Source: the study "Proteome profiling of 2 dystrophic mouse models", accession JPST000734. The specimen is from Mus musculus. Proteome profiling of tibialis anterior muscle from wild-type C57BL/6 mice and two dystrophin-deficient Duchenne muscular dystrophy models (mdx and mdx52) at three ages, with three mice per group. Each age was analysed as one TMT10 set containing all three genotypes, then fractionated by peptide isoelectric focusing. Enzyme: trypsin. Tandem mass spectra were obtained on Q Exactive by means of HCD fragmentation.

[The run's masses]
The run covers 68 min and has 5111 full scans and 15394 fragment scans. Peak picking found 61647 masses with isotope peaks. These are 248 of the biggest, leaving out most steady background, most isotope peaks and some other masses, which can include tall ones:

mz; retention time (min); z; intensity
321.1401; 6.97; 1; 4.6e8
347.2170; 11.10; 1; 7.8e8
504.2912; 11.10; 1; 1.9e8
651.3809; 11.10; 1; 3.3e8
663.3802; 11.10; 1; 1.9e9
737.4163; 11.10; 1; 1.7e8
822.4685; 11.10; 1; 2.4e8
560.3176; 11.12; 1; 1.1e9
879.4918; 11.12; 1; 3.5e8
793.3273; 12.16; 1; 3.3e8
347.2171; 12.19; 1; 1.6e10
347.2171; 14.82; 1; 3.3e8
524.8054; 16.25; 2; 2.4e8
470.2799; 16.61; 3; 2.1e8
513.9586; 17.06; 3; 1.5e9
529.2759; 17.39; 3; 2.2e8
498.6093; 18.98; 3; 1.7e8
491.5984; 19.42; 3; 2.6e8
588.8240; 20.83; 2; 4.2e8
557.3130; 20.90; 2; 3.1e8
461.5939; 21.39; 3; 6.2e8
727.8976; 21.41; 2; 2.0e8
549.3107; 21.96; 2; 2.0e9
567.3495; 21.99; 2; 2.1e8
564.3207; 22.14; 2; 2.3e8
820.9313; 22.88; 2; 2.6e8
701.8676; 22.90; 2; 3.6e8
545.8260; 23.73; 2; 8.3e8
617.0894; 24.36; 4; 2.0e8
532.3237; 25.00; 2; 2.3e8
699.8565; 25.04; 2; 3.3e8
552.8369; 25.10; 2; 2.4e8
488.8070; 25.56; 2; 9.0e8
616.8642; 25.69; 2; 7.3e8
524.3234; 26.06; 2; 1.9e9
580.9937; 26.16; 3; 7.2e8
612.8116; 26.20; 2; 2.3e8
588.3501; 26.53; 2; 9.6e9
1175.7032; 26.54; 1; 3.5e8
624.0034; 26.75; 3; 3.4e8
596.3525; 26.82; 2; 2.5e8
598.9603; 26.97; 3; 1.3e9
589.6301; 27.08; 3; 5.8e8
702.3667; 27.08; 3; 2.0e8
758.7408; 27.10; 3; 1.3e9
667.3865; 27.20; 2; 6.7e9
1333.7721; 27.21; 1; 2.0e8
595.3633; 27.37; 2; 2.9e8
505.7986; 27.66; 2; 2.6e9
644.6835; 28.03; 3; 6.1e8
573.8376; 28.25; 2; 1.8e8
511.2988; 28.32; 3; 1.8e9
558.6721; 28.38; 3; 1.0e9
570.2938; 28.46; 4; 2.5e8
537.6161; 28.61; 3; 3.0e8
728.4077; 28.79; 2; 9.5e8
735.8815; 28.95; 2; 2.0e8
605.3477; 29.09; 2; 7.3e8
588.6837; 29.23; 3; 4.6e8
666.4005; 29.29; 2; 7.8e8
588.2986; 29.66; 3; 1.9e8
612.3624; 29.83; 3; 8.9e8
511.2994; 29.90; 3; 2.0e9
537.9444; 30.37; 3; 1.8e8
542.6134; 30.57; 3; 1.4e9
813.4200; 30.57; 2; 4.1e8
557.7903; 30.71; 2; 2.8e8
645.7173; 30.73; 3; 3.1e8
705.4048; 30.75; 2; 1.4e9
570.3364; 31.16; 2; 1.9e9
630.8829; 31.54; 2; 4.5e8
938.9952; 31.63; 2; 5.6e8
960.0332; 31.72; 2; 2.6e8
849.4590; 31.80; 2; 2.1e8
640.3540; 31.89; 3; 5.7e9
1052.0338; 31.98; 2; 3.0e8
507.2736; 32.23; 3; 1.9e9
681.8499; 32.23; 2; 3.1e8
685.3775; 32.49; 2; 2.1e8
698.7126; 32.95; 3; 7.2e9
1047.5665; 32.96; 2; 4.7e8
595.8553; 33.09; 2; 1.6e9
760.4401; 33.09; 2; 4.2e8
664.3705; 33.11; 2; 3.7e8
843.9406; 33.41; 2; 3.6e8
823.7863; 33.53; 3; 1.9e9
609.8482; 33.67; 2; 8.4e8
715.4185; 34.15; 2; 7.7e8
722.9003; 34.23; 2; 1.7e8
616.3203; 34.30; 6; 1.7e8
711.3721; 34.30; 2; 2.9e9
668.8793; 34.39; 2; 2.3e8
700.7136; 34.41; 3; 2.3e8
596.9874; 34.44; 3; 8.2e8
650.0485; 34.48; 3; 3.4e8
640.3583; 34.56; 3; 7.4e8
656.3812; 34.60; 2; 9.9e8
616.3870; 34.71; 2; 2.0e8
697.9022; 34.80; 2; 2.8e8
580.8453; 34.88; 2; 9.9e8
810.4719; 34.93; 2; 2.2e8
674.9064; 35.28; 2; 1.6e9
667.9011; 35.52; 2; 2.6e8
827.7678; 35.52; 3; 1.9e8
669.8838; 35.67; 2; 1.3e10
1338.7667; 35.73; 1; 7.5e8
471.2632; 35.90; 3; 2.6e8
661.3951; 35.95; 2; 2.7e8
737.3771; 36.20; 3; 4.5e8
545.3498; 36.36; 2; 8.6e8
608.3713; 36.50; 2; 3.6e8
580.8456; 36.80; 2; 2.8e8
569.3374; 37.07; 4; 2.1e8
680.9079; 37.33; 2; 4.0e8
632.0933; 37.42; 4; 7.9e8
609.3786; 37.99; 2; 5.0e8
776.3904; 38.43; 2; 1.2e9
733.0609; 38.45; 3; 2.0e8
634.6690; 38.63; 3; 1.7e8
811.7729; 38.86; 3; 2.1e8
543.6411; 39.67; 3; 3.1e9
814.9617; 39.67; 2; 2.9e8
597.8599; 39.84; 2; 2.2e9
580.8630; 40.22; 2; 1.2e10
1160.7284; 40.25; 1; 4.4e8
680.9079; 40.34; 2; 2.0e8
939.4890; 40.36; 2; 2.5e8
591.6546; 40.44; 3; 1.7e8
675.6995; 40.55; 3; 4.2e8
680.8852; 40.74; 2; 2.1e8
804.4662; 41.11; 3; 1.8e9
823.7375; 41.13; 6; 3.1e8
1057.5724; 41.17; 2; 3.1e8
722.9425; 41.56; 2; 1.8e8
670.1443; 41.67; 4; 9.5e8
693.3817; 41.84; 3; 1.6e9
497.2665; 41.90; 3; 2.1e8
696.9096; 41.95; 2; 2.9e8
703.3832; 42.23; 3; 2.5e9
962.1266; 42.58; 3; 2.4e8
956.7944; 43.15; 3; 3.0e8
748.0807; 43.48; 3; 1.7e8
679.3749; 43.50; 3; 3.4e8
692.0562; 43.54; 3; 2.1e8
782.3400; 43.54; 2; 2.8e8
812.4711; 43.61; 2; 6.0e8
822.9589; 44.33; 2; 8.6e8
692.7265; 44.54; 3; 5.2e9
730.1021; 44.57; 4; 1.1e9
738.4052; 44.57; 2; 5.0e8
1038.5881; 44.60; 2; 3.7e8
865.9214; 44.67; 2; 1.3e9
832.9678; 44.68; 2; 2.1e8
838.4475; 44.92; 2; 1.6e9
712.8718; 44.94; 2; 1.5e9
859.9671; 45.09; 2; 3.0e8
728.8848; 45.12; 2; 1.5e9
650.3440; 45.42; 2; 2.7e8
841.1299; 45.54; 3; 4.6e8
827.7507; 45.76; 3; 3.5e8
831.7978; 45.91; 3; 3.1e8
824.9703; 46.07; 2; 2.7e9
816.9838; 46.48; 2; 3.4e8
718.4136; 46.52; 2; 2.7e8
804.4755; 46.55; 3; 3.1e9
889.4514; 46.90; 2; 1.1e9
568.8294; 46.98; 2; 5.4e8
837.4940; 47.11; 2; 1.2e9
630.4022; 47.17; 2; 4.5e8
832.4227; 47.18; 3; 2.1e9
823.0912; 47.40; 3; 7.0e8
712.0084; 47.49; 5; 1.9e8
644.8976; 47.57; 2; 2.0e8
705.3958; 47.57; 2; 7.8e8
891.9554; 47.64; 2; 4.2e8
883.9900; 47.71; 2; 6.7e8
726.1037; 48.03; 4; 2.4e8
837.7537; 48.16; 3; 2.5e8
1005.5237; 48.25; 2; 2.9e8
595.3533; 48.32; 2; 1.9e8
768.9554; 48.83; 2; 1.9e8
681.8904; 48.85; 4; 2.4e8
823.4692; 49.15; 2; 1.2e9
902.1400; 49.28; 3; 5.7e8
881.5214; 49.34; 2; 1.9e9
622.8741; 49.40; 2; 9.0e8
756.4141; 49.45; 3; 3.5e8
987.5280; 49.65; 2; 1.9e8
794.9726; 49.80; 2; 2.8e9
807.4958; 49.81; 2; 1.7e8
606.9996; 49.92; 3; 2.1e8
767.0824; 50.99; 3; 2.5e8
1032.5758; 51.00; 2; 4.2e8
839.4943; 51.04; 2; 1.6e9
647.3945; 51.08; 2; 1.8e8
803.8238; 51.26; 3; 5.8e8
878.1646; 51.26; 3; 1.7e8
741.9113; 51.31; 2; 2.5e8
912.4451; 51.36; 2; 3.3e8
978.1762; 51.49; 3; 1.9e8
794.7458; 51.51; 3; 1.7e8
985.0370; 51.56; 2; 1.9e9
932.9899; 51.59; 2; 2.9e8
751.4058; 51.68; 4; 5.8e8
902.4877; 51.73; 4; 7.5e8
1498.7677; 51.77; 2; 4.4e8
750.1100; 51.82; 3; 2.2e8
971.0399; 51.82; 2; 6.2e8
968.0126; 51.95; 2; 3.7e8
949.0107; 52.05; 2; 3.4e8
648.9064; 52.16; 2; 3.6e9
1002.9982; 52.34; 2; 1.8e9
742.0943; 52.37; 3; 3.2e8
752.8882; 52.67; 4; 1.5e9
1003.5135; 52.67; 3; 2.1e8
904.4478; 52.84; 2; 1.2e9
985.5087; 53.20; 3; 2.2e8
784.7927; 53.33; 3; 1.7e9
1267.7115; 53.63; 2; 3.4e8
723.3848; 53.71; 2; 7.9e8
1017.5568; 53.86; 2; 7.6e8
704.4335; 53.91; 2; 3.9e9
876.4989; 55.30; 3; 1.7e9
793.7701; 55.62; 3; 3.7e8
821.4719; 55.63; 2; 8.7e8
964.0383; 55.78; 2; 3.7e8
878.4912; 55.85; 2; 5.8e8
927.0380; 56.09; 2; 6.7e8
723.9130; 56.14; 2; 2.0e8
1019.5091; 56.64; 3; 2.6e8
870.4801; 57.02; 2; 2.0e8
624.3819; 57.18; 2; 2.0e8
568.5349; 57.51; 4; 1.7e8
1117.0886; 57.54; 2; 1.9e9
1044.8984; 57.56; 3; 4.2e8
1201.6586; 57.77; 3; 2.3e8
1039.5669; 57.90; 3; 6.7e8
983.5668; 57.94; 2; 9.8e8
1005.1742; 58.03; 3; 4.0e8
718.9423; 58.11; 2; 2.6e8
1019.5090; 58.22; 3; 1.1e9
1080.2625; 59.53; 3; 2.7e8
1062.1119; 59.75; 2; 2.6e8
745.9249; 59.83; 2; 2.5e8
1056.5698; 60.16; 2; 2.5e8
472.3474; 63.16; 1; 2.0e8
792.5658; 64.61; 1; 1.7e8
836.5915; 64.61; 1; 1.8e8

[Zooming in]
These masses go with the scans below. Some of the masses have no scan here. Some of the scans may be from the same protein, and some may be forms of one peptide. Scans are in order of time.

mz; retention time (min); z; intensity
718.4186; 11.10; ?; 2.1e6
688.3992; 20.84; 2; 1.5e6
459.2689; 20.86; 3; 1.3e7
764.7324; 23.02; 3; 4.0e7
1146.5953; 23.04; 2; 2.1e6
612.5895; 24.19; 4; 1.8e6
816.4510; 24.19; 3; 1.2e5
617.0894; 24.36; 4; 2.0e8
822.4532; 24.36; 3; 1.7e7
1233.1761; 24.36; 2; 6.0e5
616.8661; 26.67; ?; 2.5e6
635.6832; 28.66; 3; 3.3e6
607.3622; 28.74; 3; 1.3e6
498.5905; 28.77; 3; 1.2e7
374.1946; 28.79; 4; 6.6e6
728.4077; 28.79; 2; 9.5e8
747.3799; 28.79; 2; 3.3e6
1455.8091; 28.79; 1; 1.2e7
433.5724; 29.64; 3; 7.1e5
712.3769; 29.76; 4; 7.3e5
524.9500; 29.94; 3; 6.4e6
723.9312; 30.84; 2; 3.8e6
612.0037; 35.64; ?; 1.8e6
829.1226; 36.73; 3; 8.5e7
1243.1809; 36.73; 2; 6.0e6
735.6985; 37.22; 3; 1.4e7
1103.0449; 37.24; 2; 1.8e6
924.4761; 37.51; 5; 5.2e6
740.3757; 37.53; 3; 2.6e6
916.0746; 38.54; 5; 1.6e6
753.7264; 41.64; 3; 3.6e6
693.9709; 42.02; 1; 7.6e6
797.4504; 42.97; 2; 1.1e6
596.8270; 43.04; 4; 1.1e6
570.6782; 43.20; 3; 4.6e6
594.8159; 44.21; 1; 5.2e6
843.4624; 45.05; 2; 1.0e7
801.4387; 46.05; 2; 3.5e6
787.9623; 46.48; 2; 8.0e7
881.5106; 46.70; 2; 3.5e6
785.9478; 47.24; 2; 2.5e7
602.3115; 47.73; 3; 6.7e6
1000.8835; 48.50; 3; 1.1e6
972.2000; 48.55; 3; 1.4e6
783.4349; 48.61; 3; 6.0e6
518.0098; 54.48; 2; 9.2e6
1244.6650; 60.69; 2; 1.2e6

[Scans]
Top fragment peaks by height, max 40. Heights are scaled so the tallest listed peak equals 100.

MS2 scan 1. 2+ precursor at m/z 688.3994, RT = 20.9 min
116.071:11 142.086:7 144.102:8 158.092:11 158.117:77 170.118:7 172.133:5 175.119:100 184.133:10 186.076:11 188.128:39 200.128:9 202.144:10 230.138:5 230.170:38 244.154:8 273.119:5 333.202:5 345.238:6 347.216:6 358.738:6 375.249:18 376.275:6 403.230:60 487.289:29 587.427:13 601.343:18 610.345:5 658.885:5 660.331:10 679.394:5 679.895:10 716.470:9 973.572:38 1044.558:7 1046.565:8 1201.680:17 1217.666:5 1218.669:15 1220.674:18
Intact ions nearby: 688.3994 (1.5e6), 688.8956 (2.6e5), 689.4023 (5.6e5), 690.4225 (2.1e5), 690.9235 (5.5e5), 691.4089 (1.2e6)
Suggested sequence: (tmt)-K(tmt)EAADLDR [probable, 95%]
Source protein: Laminin subunit gamma-1 (Lamc1, P02468)
Interpreted peaks: 158.092: y1-17; 175.119: y1; 230.170: intact tag; 273.119: y2-17; 403.230: y3; 487.289: b5^2+; 587.427: b1; 601.343: b7^2+; 660.331: y6; 679.394: parent-18^2+; 716.470: b2; 973.572: b5; 1201.680: b7

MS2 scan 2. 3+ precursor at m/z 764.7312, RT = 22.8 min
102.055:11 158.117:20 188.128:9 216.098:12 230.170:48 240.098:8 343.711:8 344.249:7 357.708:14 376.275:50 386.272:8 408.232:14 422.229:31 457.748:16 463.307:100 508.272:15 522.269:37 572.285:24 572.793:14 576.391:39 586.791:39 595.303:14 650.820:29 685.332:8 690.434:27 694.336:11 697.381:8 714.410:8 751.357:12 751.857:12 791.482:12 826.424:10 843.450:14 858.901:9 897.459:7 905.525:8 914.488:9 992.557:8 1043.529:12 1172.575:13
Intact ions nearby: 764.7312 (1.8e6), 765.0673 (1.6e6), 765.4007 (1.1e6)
Suggested sequence: (tmt)-RQAEEAEEQSNTNLSK(tmt) [secure, 99%]
Source protein: Myosin-2 (Myh2, G3UW82)
Interpreted peaks: 102.055: immonium E; 216.098: internal QS; 230.170: intact tag; 357.708: b4^2+; 376.275: y1; 386.272: b1; 422.229: b5^2+; 457.748: b6^2+; 463.307: y2; 522.269: b7^2+; 576.391: y3; 586.791: b8^2+; 650.820: b9^2+; 685.332: b10-18^2+; 690.434: y4; 694.336: b10^2+; 697.381: b4-17; 714.410: b4; 751.357: b11^2+; 751.857: b11^2+ iso1; 791.482: y5; 826.424: b5-17; 843.450: b5; 858.901: b13^2+; 897.459: b6-17; 905.525: y6; 914.488: b6; 992.557: y7; 1043.529: b7; 1172.575: b8

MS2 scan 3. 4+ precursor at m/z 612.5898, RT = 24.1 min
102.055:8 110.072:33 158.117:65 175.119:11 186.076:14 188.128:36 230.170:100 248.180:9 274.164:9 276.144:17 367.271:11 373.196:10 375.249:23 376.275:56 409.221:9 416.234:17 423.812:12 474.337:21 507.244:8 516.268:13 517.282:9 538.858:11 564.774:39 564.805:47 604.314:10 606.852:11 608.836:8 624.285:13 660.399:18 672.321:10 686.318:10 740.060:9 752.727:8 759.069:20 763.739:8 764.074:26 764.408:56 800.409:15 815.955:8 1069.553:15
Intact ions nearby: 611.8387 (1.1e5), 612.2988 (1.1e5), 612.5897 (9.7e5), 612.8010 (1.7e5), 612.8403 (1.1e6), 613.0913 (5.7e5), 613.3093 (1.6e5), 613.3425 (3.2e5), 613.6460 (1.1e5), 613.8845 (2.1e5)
Suggested sequence: (tmt)-GETSGRVDD(-h2o)NEETIK(tmt)K(tmt) [probable, 85%]; alternatively something unlisted [outside chance, 15%]
Source protein: Adenylate kinase isoenzyme 1 (Ak1, Q9R0Y5)
Interpreted peaks: 102.055: immonium E; 230.170: intact tag; 367.271: y2^2+; 376.275: y1; 409.221: b6^2+; 416.234: b2; 423.812: y3^2+; 474.337: y4^2+; 516.268: b8^2+; 517.282: b3; 538.858: y5^2+; 564.774: b9^2+; 604.314: b4; 660.399: y7^2+; 686.318: b11^2+; 800.409: b6-17; 815.955: y10^2+

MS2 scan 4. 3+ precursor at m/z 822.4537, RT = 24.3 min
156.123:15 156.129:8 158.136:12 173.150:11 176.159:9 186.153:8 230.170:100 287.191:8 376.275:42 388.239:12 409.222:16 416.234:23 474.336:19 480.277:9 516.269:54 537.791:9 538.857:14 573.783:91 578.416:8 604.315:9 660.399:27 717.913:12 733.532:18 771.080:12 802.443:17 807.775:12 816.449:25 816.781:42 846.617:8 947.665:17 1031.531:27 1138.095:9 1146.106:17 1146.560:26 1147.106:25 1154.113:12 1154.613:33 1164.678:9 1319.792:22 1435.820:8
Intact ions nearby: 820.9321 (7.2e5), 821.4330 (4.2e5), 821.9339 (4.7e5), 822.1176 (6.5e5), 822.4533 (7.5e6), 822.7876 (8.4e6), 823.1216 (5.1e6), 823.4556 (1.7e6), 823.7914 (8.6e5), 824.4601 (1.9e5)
Against scan 3, the neutral mass is about 18.01 Da heavier. Shared peaks include that scan's b2, b4, b6^2+, b8^2+, y1, y4^2+, y5^2+ and y7^2+. Shifted by that mass, divided by the ion's charge: that scan's b9^2+ to 573.783.
Suggested sequence: (tmt)-GETSGRVDDNEETIK(tmt)K(tmt) [secure, 99%]
Source protein: Adenylate kinase isoenzyme 1 (Ak1, Q9R0Y5)
Interpreted peaks: 230.170: intact tag; 287.191: b1; 376.275: y1; 388.239: a2; 409.222: b6^2+; 416.234: b2; 474.336: y4^2+; 516.269: b8^2+; 538.857: y5^2+; 573.783: b9^2+; 604.315: b4; 660.399: y7^2+; 717.913: y8^2+; 733.532: y2; 816.449: parent-18^3+; 816.781: parent-17^3+; 846.617: y3; 947.665: y4; 1031.531: b8; 1146.560: b9; 1319.792: y7

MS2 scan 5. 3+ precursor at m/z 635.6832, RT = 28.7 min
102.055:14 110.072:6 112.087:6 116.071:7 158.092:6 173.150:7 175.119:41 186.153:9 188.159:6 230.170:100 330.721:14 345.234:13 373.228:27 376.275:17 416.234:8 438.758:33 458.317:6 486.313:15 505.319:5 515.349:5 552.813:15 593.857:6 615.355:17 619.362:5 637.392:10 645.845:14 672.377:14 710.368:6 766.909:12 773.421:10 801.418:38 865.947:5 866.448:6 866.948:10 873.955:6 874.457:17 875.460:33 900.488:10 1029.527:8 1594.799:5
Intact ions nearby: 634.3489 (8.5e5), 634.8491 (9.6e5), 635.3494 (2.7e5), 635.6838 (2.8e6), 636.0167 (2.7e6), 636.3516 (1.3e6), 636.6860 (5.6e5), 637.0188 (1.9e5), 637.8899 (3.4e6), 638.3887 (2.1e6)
Suggested sequence: (tmt)-E(me)LEGEVESEQK(tmt)R [probable, 90%]
Source protein: Myosin-2 (Myh2, G3UW82)
Interpreted peaks: 102.055: immonium E; 112.087: immonium R-17; 158.092: y1-17; 175.119: y1; 230.170: intact tag; 330.721: y3^2+; 345.234: a1; 373.228: b1; 438.758: y5^2+; 458.317: a2; 486.313: b2; 515.349: y2-17; 552.813: y7^2+; 615.355: b3; 645.845: y9^2+; 672.377: b4; 710.368: y10^2+; 766.909: y11^2+; 773.421: a5; 801.418: b5; 900.488: b6; 1029.527: b7

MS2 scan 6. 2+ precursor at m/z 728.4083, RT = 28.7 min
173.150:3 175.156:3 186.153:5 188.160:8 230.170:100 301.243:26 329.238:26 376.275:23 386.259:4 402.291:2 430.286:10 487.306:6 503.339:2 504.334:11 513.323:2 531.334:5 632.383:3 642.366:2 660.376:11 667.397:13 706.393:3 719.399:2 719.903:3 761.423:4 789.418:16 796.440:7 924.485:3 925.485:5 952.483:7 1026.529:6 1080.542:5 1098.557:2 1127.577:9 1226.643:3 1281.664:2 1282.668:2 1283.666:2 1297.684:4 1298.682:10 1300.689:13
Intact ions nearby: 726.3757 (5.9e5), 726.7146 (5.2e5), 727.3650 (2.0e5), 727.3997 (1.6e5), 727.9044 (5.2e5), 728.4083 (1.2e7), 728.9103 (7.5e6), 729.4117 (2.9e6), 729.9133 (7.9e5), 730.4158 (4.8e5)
Suggested sequence: (tmt)-VTTEEYQK(tmt) [secure, 99%]
Source protein: MICOS complex subunit Mic19 (Chchd3, Q9CRB9)
Interpreted peaks: 230.170: intact tag; 301.243: a1; 329.238: b1; 376.275: y1; 402.291: a2; 430.286: b2; 487.306: y2-17; 503.339: a3; 504.334: y2; 513.323: b3-18; 531.334: b3; 632.383: a4; 642.366: b4-18; 660.376: b4; 667.397: y3; 719.399: parent-18^2+; 719.903: parent-18^2+ iso1; 761.423: a5; 789.418: b5; 796.440: y4; 924.485: a6; 925.485: y5; 952.483: b6; 1026.529: y6; 1080.542: b7; 1127.577: y7

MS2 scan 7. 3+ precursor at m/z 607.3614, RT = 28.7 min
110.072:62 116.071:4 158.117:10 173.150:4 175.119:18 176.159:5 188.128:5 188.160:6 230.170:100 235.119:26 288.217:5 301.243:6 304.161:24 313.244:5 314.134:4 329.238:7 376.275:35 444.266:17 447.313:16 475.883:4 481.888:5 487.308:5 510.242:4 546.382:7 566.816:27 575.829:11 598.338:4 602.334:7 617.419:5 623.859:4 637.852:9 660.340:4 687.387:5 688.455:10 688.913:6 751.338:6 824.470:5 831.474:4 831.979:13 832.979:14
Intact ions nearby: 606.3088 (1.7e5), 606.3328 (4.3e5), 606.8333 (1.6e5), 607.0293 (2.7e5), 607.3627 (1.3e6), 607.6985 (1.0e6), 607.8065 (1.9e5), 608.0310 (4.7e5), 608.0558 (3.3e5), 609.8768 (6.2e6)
Suggested sequence: (tmt)-VDSEK(tmt)DAAVAK(tmt) [secure, 99%]
Source protein: Calsequestrin-1 (Casq1, O09165)
Interpreted peaks: 230.170: intact tag; 301.243: a1; 329.238: b1; 376.275: y1; 444.266: b2; 447.313: y2; 546.382: y3; 566.816: b6^2+; 602.334: b7^2+; 617.419: y4; 637.852: b8^2+; 660.340: b4; 687.387: b9^2+; 688.455: y5; 688.913: y9^2+

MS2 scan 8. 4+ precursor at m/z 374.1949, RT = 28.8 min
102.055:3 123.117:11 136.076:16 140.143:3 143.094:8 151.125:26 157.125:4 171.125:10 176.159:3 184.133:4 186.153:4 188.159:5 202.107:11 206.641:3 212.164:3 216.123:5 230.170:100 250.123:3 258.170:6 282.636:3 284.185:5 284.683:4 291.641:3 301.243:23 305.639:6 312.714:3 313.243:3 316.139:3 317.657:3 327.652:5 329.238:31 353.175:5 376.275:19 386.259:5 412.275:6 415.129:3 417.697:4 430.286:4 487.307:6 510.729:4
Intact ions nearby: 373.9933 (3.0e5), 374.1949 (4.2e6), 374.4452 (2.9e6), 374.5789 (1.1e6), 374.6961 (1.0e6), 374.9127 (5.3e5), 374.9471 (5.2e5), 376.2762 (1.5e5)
Relative to scan 6, the neutral mass is about 37.95 Da heavier. Recurring here: scan 6's b1, b2 and y1.
Suggested sequence: (tmt)-VTTEEYQK(tmt) plus a calcium ion in place of two protons (+37.947 Da), site not determined [probable, 90%]
Source protein: MICOS complex subunit Mic19 (Chchd3, Q9CRB9)
Interpreted peaks: 102.055: immonium E; 136.076: immonium Y; 230.170: intact tag; 301.243: a1; 329.238: b1; 376.275: y1; 412.275: b2-18; 417.697: y4^2+; 430.286: b2; 487.307: y2-17

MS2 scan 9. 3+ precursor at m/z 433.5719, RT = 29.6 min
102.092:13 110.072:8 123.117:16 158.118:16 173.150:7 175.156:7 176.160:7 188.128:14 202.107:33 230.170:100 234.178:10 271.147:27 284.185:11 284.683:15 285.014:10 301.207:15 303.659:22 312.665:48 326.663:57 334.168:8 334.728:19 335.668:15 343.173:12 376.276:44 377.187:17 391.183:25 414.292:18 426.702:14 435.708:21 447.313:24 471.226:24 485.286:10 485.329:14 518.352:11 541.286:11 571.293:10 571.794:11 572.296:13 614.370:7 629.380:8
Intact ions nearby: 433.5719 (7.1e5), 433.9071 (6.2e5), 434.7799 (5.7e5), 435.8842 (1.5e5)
Suggested sequence: none found

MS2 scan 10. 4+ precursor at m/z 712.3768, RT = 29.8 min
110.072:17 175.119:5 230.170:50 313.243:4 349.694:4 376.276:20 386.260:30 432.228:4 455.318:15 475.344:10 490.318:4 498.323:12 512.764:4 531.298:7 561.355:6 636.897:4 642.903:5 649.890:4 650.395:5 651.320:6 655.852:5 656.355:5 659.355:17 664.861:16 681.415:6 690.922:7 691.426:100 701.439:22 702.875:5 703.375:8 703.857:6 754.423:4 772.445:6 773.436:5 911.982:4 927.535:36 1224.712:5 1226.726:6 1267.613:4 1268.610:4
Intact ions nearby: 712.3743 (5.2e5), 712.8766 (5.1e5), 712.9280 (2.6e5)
Suggested sequence: (tmt)-DSVQIHDTTGK(tmt)DC(cam)QEIANK(tmt) [probable, 90%]
Source protein: Fibrinogen gamma chain (Fgg, Q8VCM7)
Interpreted peaks: 110.072: immonium H; 230.170: intact tag; 376.276: y1; 432.228: b2; 490.318: y2; 512.764: b7^2+; 531.298: b3; 561.355: y3; 659.355: b4; 754.423: b5-18; 772.445: b5; 773.436: y9-18^2+; 911.982: y12^2+

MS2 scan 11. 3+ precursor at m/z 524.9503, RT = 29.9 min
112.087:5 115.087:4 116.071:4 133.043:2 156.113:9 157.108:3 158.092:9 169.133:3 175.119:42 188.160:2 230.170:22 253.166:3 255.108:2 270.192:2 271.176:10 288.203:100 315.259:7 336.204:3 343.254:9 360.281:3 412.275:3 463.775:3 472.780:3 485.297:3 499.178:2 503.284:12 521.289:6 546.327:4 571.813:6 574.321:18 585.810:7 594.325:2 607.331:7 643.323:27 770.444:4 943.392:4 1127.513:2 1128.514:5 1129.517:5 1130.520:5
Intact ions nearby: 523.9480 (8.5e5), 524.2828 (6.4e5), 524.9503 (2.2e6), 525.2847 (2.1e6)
Suggested sequence: (tmt)-IC(cam)APVRDEDIR [secure, 99%]
Source protein: T-complex protein 11-like protein 2 (Tcp11l2, Q8K1H7)
Interpreted peaks: 112.087: immonium R-17; 133.043: immonium C(cam); 157.108: y1-18; 158.092: y1-17; 175.119: y1; 230.170: intact tag; 270.192: y2-18; 271.176: y2-17; 288.203: y2; 315.259: a1; 343.254: b1; 463.775: b6^2+; 503.284: b2; 521.289: b7^2+; 546.327: a3; 574.321: b3; 585.810: b8^2+; 643.323: b9^2+; 770.444: b5

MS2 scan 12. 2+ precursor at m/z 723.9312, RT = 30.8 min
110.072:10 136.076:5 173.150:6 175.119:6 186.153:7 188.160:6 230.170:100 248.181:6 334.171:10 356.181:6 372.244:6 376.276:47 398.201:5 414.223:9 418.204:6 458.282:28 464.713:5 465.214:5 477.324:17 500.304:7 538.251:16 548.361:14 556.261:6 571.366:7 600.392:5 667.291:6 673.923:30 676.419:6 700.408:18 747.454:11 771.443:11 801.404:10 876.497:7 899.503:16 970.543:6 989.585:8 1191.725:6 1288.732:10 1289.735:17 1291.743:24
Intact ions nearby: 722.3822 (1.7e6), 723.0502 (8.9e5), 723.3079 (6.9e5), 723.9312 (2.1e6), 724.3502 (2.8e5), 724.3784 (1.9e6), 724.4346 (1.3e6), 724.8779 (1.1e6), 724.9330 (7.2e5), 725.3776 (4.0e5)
Suggested sequence: (tmt)-K(succ)LEAQATK(tmt) [probable, 90%]
Source protein: Synemin (Synm, Q70IV5)
Interpreted peaks: 230.170: intact tag; 376.276: y1; 458.282: b1; 477.324: y2; 548.361: y3; 571.366: b2; 676.419: y4; 700.408: b3; 747.454: y5; 771.443: b4; 876.497: y6; 899.503: b5; 970.543: b6; 989.585: y7

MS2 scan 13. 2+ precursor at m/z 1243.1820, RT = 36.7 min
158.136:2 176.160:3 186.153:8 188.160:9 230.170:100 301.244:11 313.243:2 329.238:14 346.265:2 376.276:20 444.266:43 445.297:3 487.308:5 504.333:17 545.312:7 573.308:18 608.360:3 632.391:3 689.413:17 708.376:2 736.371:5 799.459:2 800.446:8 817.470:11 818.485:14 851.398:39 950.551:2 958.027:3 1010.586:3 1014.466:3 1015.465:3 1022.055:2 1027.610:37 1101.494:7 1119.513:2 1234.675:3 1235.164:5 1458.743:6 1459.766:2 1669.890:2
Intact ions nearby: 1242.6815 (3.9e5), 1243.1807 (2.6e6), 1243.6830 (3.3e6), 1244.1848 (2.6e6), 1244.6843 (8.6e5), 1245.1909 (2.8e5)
Suggested sequence: (tmt)-VDEYDYSK(tmt)PIQGQQK(tmt) [secure, 99%]
Source protein: Succinate dehydrogenase [ubiquinone] flavoprotein subunit, mitochondrial (Sdha, Q8K2B3)
Interpreted peaks: 230.170: intact tag; 301.244: a1; 329.238: b1; 376.276: y1; 444.266: b2; 445.297: internal SK(tmt); 487.308: y2-17; 504.333: y2; 545.312: a3; 573.308: b3; 608.360: internal YSK(tmt); 632.391: y3; 689.413: y4; 708.376: a4; 736.371: b4; 800.446: y5-17; 817.470: y5; 851.398: b5; 1010.586: y7-17; 1014.466: b6; 1015.465: b6 iso1; 1027.610: y7; 1101.494: b7; 1234.675: parent-17^2+; 1458.743: b8

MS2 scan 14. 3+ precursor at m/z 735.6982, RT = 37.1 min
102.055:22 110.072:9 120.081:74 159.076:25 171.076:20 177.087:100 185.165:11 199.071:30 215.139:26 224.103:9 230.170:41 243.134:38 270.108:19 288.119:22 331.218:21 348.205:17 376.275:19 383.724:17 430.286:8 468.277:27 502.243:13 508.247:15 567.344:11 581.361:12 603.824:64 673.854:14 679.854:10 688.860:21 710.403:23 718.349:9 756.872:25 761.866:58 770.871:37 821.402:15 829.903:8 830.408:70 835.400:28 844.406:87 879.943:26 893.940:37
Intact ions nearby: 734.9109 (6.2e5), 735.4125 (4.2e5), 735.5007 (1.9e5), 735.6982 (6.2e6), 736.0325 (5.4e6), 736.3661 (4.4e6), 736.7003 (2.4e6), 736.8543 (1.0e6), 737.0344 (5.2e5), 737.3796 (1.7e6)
Suggested sequence: (tmt)-THIEQRPDC(cam)SSFVIESA [secure, 99%]
Source protein: Myosin-binding protein C, fast-type (Mybpc2, Q5XKE0)
Interpreted peaks: 102.055: immonium E; 110.072: immonium H; 120.081: immonium F; 159.076: y2-18; 177.087: y2; 215.139: internal IE-28; 230.170: intact tag; 243.134: internal IE; 288.119: y3-18; 331.218: b1; 468.277: b2; 581.361: b3; 603.824: b8^2+; 710.403: b4; 718.349: b10-18^2+; 761.866: b11-18^2+; 770.871: b11^2+; 821.402: y8-18; 835.400: b12-18^2+; 844.406: b12^2+; 893.940: b13^2+

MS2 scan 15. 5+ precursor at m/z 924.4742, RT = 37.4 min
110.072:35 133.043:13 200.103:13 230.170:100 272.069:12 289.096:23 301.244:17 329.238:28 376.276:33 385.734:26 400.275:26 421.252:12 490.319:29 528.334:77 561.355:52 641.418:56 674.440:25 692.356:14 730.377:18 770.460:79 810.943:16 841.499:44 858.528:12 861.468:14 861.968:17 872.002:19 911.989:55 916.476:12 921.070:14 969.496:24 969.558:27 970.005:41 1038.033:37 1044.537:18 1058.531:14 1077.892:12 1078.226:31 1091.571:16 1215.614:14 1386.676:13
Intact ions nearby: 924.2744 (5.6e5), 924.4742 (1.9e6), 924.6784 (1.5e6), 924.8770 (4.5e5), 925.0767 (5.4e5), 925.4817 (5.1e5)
Suggested sequence: (tmt)-VAQLEAQC(cam)QEPC(cam)K(tmt)DSVQIHDTTGK(tmt)DC(cam)QEIANK(tmt) isolated at M+1 [probable, 85%]; alternatively something unlisted [outside chance, 15%]
Source protein: Fibrinogen gamma chain (Fgg, Q8VCM7)
Interpreted peaks: 110.072: immonium H; 133.043: immonium C(cam); 200.103: internal AQ; 230.170: intact tag; 289.096: internal QC(cam); 301.244: a1; 329.238: b1; 376.276: y1; 400.275: b2; 490.319: y2; 528.334: b3; 561.355: y3; 641.418: b4; 674.440: y4; 692.356: y14^3+; 730.377: internal PC(cam)K(tmt)D; 770.460: b5; 810.943: y10^2+; 841.499: b6; 861.468: y11^2+; 861.968: y11^2+ iso1; 911.989: y12^2+; 916.476: internal PC(cam)K(tmt)DSV; 969.496: y13^2+; 969.558: b7; 970.005: y13^2+ iso1; 1038.033: y14^2+; 1058.531: b14^2+; 1077.892: y22^3+; 1078.226: y22^3+ iso1; 1091.571: y7; 1215.614: b17^2+; 1386.676: b10

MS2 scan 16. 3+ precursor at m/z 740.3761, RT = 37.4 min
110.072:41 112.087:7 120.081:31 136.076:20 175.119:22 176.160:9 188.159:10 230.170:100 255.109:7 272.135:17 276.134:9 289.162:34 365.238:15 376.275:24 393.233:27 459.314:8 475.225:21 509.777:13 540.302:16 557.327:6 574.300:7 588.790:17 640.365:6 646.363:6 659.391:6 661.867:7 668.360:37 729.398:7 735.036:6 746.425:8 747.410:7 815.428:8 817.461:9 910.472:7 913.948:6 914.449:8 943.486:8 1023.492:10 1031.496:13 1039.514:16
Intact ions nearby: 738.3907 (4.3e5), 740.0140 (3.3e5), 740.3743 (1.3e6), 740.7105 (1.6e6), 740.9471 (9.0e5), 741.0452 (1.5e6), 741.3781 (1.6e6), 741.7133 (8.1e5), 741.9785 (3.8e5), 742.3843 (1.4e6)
Suggested sequence: (tmt)-YFQFQEEGK(tmt)EGENR [secure, 99%]
Source protein: Actin-related protein 2/3 complex subunit 2 (Arpc2, Q9CVB6)
Interpreted peaks: 112.087: immonium R-17; 120.081: immonium F; 136.076: immonium Y; 175.119: y1; 230.170: intact tag; 272.135: y2-17; 276.134: internal FQ; 289.162: y2; 365.238: a1; 393.233: b1; 475.225: y4; 509.777: y7^2+; 540.302: b2; 574.300: y8^2+; 640.365: a3; 668.360: b3; 815.428: b4; 913.948: y13^2+; 914.449: y13^2+ iso1; 943.486: b5

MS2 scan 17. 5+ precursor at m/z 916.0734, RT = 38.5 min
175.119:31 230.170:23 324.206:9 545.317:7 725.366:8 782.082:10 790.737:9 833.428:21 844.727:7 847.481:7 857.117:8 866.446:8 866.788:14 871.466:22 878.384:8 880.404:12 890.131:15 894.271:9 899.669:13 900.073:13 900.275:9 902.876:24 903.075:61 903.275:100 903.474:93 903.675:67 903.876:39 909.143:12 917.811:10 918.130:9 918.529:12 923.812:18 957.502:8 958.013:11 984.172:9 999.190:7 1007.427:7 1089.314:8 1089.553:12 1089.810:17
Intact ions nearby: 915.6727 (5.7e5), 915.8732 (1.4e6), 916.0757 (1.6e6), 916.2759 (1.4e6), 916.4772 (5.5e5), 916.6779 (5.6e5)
Suggested sequence: (tmt)-GASC(cam)SGEEEGARLPEGK(tmt)PVQVATPM(ox)VASSEAVAAEK(tmt)DR isolated at M+2 [uncertain, 55%]; alternatively (tmt)-GASC(cam)SGEEEGARLPEGK(tmt)PVQ(deam)VATPM(ox)VASSEAVAAEK(tmt)DR isolated at M+1 [outside chance, 15%]; alternatively (tmt)-GASC(cam)SGEEEGARLPEGK(tmt)PVQVATP(ox)MVASSEAVAAEK(tmt)DR isolated at M+2 [outside chance, 10%]; alternatively something unlisted [outside chance, 20%]
Source protein: Rab11 family-interacting protein 5 (Rab11fip5, Q8R361)
Interpreted peaks, taking the likeliest candidate: 175.119: y1; 230.170: intact tag; 324.206: y3^2+; 725.366: b17^3+; 790.737: b19^3+; 833.428: b20^3+; 847.481: y5; 866.446: b21^3+; 866.788: b21^3+ iso1; 871.466: y15-64^2+; 878.384: b7; 880.404: b15^2+; 890.131: b22^3+; 902.876: parent-64^5+; 903.075: parent-64^5+ iso1; 903.275: parent-64^5+ iso2; 903.474: y15^2+; 918.529: y6; 923.812: b23^3+; 1007.427: b8

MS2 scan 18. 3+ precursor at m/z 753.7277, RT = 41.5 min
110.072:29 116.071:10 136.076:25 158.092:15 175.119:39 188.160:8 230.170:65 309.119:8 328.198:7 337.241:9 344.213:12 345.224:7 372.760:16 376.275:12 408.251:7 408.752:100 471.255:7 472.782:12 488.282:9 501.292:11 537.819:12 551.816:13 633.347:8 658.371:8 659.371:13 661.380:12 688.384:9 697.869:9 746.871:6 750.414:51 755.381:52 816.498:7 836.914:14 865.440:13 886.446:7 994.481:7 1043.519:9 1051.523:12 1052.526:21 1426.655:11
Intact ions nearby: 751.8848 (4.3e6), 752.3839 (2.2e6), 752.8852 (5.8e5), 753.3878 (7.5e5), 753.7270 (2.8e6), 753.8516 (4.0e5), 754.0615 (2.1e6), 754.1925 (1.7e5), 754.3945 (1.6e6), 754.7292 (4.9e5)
Suggested sequence: (tmt)-NK(tmt)DQGTYEDYVE(me)GLR [probable, 90%]
Source protein: Myosin light polypeptide 6 (Myl6, Q60605)
Interpreted peaks: 136.076: immonium Y; 158.092: y1-17; 175.119: y1; 230.170: intact tag; 328.198: y3-17; 344.213: b1; 345.224: y3; 408.752: b3^2+; 471.255: y4-17; 472.782: b4^2+; 488.282: y4; 501.292: b5^2+; 551.816: b6^2+; 633.347: b7^2+; 658.371: internal K(tmt)DQG; 697.869: b8^2+; 746.871: b9-17^2+; 750.414: y6; 755.381: b9^2+; 816.498: b3; 836.914: b10^2+; 865.440: y7; 886.446: b11^2+; 994.481: y8; 1426.655: y12-17

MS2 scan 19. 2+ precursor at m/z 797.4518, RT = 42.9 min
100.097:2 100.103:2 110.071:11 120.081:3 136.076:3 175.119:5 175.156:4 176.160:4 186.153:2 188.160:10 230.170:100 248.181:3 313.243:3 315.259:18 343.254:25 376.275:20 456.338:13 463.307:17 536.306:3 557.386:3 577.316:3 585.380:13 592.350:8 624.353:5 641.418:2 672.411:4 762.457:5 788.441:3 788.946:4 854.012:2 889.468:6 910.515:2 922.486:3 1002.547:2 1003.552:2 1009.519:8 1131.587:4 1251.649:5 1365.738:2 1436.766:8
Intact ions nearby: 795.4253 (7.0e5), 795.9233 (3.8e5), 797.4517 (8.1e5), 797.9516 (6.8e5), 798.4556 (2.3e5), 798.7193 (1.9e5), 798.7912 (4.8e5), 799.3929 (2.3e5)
Suggested sequence: (tmt)-ILESC(cam)GIESK(tmt) [secure, 99%]
Source protein: TRPM8 channel-associated factor 1 (Tcaf1, Q8BNE1)
Interpreted peaks: 230.170: intact tag; 315.259: a1; 343.254: b1; 376.275: y1; 456.338: b2; 463.307: y2; 557.386: a3; 585.380: b3; 592.350: y3; 672.411: b4; 762.457: y5; 788.441: parent-18^2+; 788.946: parent-18^2+ iso1; 889.468: b6; 922.486: y6; 1002.547: b7; 1003.552: b7 iso1; 1009.519: y7; 1131.587: b8; 1251.649: y9

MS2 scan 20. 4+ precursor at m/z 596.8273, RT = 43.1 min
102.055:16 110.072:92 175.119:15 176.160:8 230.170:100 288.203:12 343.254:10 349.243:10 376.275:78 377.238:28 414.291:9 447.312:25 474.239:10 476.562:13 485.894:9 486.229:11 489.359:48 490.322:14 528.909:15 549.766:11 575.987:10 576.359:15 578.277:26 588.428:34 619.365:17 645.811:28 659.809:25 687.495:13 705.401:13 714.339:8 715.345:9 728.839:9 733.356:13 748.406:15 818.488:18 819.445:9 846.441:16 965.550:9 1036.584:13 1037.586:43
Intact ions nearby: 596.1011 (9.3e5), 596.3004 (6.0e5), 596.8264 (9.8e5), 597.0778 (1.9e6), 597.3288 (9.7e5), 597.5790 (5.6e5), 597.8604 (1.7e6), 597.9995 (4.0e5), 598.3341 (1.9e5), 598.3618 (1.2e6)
Suggested sequence: (tmt)-EDGTTLHDGYHELVVLK(tmt) [secure, 99%]
Source protein: Dedicator of cytokinesis protein 2 (Dock2, Q8C3J5)
Interpreted peaks: 102.055: immonium E; 110.072: immonium H; 230.170: intact tag; 376.275: y1; 474.239: b2; 485.894: b11^3+; 486.229: b11^3+ iso1; 489.359: y2; 528.909: b12^3+; 549.766: b8^2+; 578.277: b9^2+; 588.428: y3; 659.809: b10^2+; 687.495: y4; 715.345: b5-18; 733.356: b5; 846.441: b6

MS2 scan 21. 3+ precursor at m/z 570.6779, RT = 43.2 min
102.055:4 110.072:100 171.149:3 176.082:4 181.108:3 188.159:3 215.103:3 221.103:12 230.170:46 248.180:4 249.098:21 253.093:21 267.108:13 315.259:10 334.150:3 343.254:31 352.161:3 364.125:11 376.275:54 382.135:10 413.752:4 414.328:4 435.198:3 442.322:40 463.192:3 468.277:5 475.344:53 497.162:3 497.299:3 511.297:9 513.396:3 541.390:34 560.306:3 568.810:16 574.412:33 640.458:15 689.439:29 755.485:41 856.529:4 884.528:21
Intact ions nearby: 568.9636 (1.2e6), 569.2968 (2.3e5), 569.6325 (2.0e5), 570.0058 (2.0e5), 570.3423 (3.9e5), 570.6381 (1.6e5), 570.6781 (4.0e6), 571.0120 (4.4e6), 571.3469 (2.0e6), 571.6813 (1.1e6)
Suggested sequence: (tmt)-LVVVDEHDVVK(tmt) [secure, 99%]
Source protein: 5'-AMP-activated protein kinase subunit gamma-1 (Prkag1, O54950)
Interpreted peaks: 102.055: immonium E; 110.072: immonium H; 215.103: internal VD; 230.170: intact tag; 249.098: internal EH-18; 253.093: internal HD; 267.108: internal EH; 315.259: a1; 343.254: b1; 352.161: internal HDV; 364.125: internal DEH-18; 376.275: y1; 382.135: internal DEH; 413.752: y5^2+; 414.328: a2; 442.322: b2; 475.344: y2; 497.162: internal DEHD; 511.297: b7^2+; 513.396: a3; 541.390: b3; 568.810: b8^2+; 574.412: y3; 640.458: b4; 689.439: y4; 755.485: b5; 856.529: a6; 884.528: b6

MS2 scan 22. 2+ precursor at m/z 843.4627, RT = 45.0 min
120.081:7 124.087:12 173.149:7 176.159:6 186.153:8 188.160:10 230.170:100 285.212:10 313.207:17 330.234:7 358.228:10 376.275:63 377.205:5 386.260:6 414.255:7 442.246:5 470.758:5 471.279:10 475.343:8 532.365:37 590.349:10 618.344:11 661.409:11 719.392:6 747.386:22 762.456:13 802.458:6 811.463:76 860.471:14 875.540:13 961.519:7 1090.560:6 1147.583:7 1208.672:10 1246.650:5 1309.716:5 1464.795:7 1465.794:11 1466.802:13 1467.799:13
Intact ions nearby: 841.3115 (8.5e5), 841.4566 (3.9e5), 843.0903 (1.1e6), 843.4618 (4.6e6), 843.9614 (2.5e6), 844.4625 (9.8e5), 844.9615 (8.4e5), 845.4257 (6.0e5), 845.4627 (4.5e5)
Suggested sequence: (tmt)-M(ox)TGFELTEGVK(tmt) [secure, 99%]
Source protein: Desmoglein-1 (DSG1, Q02413, Homo sapiens), a common contaminant
Interpreted peaks: 120.081: immonium F; 230.170: intact tag; 376.275: y1; 377.205: b1; 414.255: b2-64; 471.279: b3-64; 475.343: y2; 532.365: y3; 618.344: b4-64; 661.409: y4; 747.386: b5-64; 762.456: y5; 811.463: parent-64^2+; 860.471: b6-64; 875.540: y6; 961.519: b7-64; 1090.560: b8-64; 1147.583: b9-64; 1208.672: y9; 1246.650: b10-64; 1309.716: y10

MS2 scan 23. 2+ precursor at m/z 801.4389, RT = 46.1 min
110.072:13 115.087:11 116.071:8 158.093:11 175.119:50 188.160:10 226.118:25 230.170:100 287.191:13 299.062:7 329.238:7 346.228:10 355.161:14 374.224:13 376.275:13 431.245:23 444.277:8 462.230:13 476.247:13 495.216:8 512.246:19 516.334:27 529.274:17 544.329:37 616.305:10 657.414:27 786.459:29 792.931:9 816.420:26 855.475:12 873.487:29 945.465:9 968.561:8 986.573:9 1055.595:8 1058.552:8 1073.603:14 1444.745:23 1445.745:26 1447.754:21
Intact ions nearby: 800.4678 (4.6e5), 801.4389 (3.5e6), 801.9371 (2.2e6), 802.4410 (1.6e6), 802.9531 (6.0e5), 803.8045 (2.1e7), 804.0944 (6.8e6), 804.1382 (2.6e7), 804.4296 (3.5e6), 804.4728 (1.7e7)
Suggested sequence: (tmt)-GSGLLESLSPQER [secure, 99%]
Source protein: Rho guanine nucleotide exchange factor 15 (Arhgef15, Q5FWH6)
Interpreted peaks: 158.093: y1-17; 175.119: y1; 226.118: internal PQ; 230.170: intact tag; 287.191: b1; 346.228: a2; 355.161: internal PQE; 374.224: b2; 431.245: b3; 512.246: y4-17; 516.334: a4; 529.274: y4; 544.329: b4; 616.305: y5; 657.414: b5; 786.459: b6; 792.931: parent-17^2+; 816.420: y7; 855.475: b7-18; 873.487: b7; 945.465: y8; 968.561: b8-18; 986.573: b8; 1055.595: b9-18; 1058.552: y9; 1073.603: b9

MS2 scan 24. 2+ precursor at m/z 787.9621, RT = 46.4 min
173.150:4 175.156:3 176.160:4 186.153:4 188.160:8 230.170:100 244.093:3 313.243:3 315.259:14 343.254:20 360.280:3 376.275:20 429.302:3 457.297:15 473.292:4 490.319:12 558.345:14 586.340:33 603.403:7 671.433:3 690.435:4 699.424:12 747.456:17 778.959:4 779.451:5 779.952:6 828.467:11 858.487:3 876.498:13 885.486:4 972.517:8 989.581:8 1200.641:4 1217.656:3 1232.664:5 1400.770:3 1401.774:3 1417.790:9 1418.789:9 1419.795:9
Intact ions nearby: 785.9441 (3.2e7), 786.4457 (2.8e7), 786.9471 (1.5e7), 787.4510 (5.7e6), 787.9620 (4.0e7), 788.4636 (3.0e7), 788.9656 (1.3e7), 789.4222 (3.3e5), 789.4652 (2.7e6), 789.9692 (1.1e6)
Suggested sequence: (tmt)-LNEIEGSLNK(tmt) [secure, 99%]
Source protein: Laminin subunit gamma-1 (Lamc1, P02468)
Interpreted peaks: 230.170: intact tag; 244.093: internal NE; 315.259: a1; 343.254: b1; 376.275: y1; 429.302: a2; 457.297: b2; 473.292: y2-17; 490.319: y2; 558.345: a3; 586.340: b3; 603.403: y3; 671.433: a4; 690.435: y4; 699.424: b4; 747.456: y5; 778.959: parent-18^2+; 779.451: parent-17^2+; 779.952: parent-17^2+ iso1; 828.467: b5; 858.487: y6-18; 876.498: y6; 885.486: b6; 972.517: b7; 989.581: y7; 1232.664: y9

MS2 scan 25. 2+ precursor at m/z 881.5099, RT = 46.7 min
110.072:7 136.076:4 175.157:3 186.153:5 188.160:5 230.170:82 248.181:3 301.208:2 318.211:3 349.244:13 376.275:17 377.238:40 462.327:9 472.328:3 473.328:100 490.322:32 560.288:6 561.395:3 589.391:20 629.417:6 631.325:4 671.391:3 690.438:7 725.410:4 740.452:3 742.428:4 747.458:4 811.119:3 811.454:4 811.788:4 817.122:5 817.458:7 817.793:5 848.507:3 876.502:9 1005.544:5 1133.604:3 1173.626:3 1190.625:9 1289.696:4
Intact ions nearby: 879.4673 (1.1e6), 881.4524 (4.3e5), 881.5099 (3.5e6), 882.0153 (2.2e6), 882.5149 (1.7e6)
Suggested sequence: (tmt)-FIVTGEEQGVPK(tmt) [secure, 99%]
Source protein: Methylmalonyl-CoA mutase, mitochondrial (Mmut, P16332)
Interpreted peaks: 230.170: intact tag; 349.244: a1; 376.275: y1; 377.238: b1; 462.327: a2; 473.328: y2; 490.322: b2; 561.395: a3; 589.391: b3; 629.417: y4; 690.438: b4; 740.452: y5-17; 747.458: b5; 848.507: a6; 876.502: b6; 1005.544: b7; 1133.604: b8; 1173.626: y9; 1190.625: b9; 1289.696: b10

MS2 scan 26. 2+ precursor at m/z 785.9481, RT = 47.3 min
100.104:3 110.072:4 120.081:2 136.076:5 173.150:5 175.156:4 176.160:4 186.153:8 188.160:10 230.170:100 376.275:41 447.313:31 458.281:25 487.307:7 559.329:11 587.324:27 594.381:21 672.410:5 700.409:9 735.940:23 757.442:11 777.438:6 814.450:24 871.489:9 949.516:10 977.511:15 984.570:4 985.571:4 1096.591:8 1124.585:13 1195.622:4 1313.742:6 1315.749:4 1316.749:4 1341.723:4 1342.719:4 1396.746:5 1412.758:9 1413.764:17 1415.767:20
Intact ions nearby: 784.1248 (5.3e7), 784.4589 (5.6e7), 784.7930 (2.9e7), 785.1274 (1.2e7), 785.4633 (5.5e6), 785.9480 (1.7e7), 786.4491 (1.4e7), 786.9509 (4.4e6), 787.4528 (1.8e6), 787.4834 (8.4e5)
Suggested sequence: (tmt)-K(succ)ELNYFAK(tmt) [probable, 90%]
Source protein: Phosphoglycerate kinase 1 (Pgk1, P09411)
Interpreted peaks: 120.081: immonium F; 136.076: immonium Y; 230.170: intact tag; 376.275: y1; 447.313: y2; 458.281: b1; 559.329: a2; 587.324: b2; 594.381: y3; 672.410: a3; 700.409: b3; 757.442: y4; 777.438: parent-17^2+; 814.450: b4; 871.489: y5; 949.516: a5; 977.511: b5; 984.570: y6; 985.571: y6 iso1; 1096.591: y7-17; 1124.585: b6; 1195.622: b7

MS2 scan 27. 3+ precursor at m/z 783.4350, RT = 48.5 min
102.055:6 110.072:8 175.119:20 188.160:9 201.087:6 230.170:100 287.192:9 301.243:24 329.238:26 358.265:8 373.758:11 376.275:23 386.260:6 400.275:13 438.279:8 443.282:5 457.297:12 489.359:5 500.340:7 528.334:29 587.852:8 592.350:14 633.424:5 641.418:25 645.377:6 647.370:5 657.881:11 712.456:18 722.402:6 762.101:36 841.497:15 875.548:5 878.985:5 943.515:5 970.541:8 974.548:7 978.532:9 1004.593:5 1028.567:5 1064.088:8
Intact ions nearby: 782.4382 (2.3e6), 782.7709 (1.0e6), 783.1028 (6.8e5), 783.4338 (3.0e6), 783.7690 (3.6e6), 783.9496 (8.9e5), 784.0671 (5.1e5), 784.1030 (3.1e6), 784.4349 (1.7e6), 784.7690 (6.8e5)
Suggested sequence: (tmt)-VAGALAEEGM(ox)GLEEITK(tmt)R [secure, 99%]
Source protein: Triokinase/FMN cyclase (Tkfc, Q8VC30)
Interpreted peaks: 102.055: immonium E; 175.119: y1; 201.087: internal AE; 230.170: intact tag; 301.243: a1; 329.238: b1; 373.758: y4^2+; 400.275: b2; 438.279: y5^2+; 457.297: b3; 500.340: a4; 528.334: b4; 587.852: y8^2+; 633.424: y3; 641.418: b5; 712.456: b6; 762.101: parent-64^3+; 841.497: b7; 875.548: y5; 970.541: b8; 1004.593: y6
Apparently also in the isolation window: (tmt)-GVGFGLVDSEK(tmt)/2 at m/z 783.45, with 376.275: y1; 386.260: b2; 443.282: b3; 592.350: y3; 647.370: b5; 974.548: b8

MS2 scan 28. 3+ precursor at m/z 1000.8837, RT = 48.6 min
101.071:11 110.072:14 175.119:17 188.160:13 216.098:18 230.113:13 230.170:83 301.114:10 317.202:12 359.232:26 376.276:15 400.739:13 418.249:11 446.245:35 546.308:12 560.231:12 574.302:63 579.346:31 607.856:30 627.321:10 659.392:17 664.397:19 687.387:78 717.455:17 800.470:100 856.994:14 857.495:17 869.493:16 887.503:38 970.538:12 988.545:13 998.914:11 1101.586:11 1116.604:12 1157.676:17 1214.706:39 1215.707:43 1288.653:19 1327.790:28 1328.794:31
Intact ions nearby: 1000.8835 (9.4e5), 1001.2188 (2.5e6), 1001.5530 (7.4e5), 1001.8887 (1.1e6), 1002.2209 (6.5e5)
Suggested sequence: (tmt)-SEQLLSTQGDASQVIGPLTEGQK(tmt)R [secure, 99%]
Source protein: Conserved oligomeric Golgi complex subunit 5 (Cog5, Q8C0L8)
Interpreted peaks: 101.071: immonium Q; 175.119: y1; 216.098: internal SQ; 230.113: internal TQ; 230.170: intact tag; 301.114: internal QGD; 317.202: b1; 359.232: y4^2+; 418.249: a2; 446.245: b2; 546.308: a3; 574.302: b3; 579.346: y8^2+; 607.856: y9^2+; 659.392: a4; 664.397: y10^2+; 687.387: b4; 717.455: y4; 800.470: b5; 856.994: y14^2+; 857.495: y14^2+ iso1; 869.493: b6-18; 887.503: b6; 970.538: b7-18; 988.545: b7; 1116.604: b8; 1157.676: y8; 1214.706: y9; 1215.707: y9 iso1; 1288.653: b10; 1327.790: y10; 1328.794: y10 iso1

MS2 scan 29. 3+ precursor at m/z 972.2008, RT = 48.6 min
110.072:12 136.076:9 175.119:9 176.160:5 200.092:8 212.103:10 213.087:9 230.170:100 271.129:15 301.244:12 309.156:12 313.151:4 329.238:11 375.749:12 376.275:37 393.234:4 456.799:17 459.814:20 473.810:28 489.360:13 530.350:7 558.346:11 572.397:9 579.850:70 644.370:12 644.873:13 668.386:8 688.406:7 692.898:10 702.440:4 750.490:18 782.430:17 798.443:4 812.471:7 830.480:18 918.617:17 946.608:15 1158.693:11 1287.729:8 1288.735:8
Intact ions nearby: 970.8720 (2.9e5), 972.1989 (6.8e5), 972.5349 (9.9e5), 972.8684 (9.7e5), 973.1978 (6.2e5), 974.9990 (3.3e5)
Suggested sequence: (tmt)-YK(tmt)PVPDEPPNPTNIEEM(ox)LK(tmt) [secure, 99%]
Source protein: Tropomodulin-4 (Tmod4, Q9JLH8)
Interpreted peaks: 136.076: immonium Y; 212.103: internal PN; 213.087: internal PD; 230.170: intact tag; 309.156: internal PPN; 313.151: internal NPT; 375.749: b2^2+; 376.275: y1; 393.234: b1; 473.810: b4^2+; 489.360: y2; 572.397: y3-64; 579.850: b6^2+; 644.370: b7^2+; 644.873: b7^2+ iso1; 692.898: b8^2+; 750.490: b2; 798.443: b10^2+; 830.480: y5-64; 918.617: a4; 946.608: b4; 1158.693: b6; 1287.729: b7; 1288.735: b7 iso1

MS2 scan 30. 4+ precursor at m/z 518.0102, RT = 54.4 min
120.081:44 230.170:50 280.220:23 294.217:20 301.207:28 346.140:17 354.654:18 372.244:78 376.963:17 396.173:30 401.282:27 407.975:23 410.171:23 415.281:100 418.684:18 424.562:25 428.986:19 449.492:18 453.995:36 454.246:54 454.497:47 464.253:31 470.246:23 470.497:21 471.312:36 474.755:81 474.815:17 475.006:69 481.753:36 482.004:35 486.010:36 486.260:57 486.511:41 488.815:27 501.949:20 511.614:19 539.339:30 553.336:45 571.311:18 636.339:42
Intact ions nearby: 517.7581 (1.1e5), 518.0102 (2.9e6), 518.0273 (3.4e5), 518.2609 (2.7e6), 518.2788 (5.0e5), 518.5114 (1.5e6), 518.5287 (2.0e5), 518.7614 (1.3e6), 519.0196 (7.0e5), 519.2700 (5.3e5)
Suggested sequence: no reliable match

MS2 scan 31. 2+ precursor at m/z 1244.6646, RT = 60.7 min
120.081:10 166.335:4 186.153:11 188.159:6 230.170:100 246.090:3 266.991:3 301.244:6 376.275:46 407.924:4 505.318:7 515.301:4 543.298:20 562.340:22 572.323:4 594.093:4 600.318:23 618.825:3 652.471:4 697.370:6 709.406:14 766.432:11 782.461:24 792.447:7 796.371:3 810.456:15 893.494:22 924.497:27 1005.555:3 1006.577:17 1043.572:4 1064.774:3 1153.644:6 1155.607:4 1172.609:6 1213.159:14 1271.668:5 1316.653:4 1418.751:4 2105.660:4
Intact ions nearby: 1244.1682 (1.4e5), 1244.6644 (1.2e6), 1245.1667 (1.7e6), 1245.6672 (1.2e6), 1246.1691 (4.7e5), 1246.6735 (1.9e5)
Suggested sequence: (tmt)-EAP(ox)GPINFTVFLTM(ox)FGEK(tmt) [favoured, 70%]; alternatively something unlisted [outside chance, 30%]
Source protein: Myosin regulatory light chain 2, ventricular/cardiac muscle isoform (Myl2, P51667) (or a close relative), if the peptide is right
Interpreted peaks: 120.081: immonium F; 230.170: intact tag; 376.275: y1; 505.318: y2; 515.301: a3; 543.298: b3; 562.340: y3; 572.323: a4; 600.318: b4; 697.370: b5; 709.406: y4; 782.461: a6; 792.447: b6-18; 810.456: b6; 893.494: y6-64; 924.497: b7; 1006.577: y7-64; 1153.644: y8-64; 1172.609: b9; 1418.751: b11

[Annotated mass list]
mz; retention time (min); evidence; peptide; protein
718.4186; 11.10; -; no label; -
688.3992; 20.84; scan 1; (tmt)-K(tmt)EAADLDR; Lamc1
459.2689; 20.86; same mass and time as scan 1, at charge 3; (tmt)-K(tmt)EAADLDR; Lamc1
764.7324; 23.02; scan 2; (tmt)-RQAEEAEEQSNTNLSK(tmt); Myh2
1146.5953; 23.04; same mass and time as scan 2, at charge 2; (tmt)-RQAEEAEEQSNTNLSK(tmt); Myh2
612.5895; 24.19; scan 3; (tmt)-GETSGRVDD(-h2o)NEETIK(tmt)K(tmt); Ak1
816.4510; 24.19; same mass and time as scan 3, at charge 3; (tmt)-GETSGRVDD(-h2o)NEETIK(tmt)K(tmt); Ak1
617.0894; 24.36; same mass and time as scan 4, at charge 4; (tmt)-GETSGRVDDNEETIK(tmt)K(tmt); Ak1
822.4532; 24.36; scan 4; (tmt)-GETSGRVDDNEETIK(tmt)K(tmt); Ak1
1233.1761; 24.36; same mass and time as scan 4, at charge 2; (tmt)-GETSGRVDDNEETIK(tmt)K(tmt); Ak1
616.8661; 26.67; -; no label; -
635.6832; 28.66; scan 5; (tmt)-E(me)LEGEVESEQK(tmt)R; Myh2
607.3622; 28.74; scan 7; (tmt)-VDSEK(tmt)DAAVAK(tmt); Casq1
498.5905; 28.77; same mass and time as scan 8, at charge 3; (tmt)-VTTEEYQK(tmt), carrying a calcium ion in place of two protons (+37.947 Da) at an undetermined site; Chchd3
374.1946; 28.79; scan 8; (tmt)-VTTEEYQK(tmt) with a calcium ion in place of two protons (+37.947 Da); the site is not settled; Chchd3
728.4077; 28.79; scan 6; (tmt)-VTTEEYQK(tmt); Chchd3
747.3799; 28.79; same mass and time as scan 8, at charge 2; (tmt)-VTTEEYQK(tmt) with a calcium ion in place of two protons (+37.947 Da); the site is not settled; Chchd3
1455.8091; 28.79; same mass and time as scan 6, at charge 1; (tmt)-VTTEEYQK(tmt); Chchd3
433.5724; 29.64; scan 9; no label; -
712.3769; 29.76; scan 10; (tmt)-DSVQIHDTTGK(tmt)DC(cam)QEIANK(tmt); Fgg
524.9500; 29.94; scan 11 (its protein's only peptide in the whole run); (tmt)-IC(cam)APVRDEDIR; Tcp11l2 (rests on one peptide)
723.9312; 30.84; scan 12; (tmt)-K(succ)LEAQATK(tmt); Synm
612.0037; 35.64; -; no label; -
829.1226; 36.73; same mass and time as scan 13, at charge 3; (tmt)-VDEYDYSK(tmt)PIQGQQK(tmt); Sdha
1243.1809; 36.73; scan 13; (tmt)-VDEYDYSK(tmt)PIQGQQK(tmt); Sdha
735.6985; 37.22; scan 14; (tmt)-THIEQRPDC(cam)SSFVIESA; Mybpc2
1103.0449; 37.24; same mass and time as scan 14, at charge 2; (tmt)-THIEQRPDC(cam)SSFVIESA; Mybpc2
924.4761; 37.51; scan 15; (tmt)-VAQLEAQC(cam)QEPC(cam)K(tmt)DSVQIHDTTGK(tmt)DC(cam)QEIANK(tmt) isolated at M+1; Fgg
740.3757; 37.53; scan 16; (tmt)-YFQFQEEGK(tmt)EGENR; Arpc2
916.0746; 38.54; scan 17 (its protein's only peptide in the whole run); (tmt)-GASC(cam)SGEEEGARLPEGK(tmt)PVQVATPM(ox)VASSEAVAAEK(tmt)DR isolated at M+2 (modification uncertain); Rab11fip5 (rests on one peptide)
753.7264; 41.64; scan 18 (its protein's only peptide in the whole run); (tmt)-NK(tmt)DQGTYEDYVE(me)GLR; Myl6 (rests on one peptide)
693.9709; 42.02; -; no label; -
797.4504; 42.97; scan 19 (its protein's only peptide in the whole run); (tmt)-ILESC(cam)GIESK(tmt); Tcaf1 (rests on one peptide)
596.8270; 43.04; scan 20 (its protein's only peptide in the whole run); (tmt)-EDGTTLHDGYHELVVLK(tmt); Dock2 (rests on one peptide)
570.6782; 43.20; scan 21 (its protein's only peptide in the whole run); (tmt)-LVVVDEHDVVK(tmt); Prkag1 (rests on one peptide)
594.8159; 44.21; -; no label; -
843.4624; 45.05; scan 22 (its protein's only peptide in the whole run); (tmt)-M(ox)TGFELTEGVK(tmt); DSG1 of Homo sapiens, a contaminant (rests on one peptide)
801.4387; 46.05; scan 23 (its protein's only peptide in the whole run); (tmt)-GSGLLESLSPQER; Arhgef15 (rests on one peptide)
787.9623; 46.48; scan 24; (tmt)-LNEIEGSLNK(tmt); Lamc1
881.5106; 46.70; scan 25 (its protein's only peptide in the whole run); (tmt)-FIVTGEEQGVPK(tmt); Mmut (rests on one peptide)
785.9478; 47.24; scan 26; (tmt)-K(succ)ELNYFAK(tmt); Pgk1
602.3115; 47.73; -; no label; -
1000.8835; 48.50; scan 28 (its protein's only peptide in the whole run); (tmt)-SEQLLSTQGDASQVIGPLTEGQK(tmt)R; Cog5 (rests on one peptide)
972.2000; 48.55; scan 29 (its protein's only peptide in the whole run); (tmt)-YK(tmt)PVPDEPPNPTNIEEM(ox)LK(tmt); Tmod4 (rests on one peptide)
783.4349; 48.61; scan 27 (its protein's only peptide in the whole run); (tmt)-VAGALAEEGM(ox)GLEEITK(tmt)R; Tkfc (rests on one peptide)
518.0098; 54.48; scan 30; no label; -
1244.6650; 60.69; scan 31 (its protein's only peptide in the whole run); (tmt)-EAP(ox)GPINFTVFLTM(ox)FGEK(tmt) (uncertain); Myl2 (or a close relative), if the peptide is right (rests on one peptide)

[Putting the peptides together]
- Scans 1 and 24: 2 peptides of Laminin subunit gamma-1 (Lamc1, P02468). These scans cover residues 1289-1296 and 1533-1542 of its 1607 residues.
- Scans 2 and 5: 2 peptides of Myosin-2 (Myh2, G3UW82). These scans cover residues 1828-1839 and 1887-1902 of its 1942 residues.
- Scans 10 and 15: 2 peptides of Fibrinogen gamma chain (Fgg, Q8VCM7). These scans cover residues 153-184 of its 436 residues.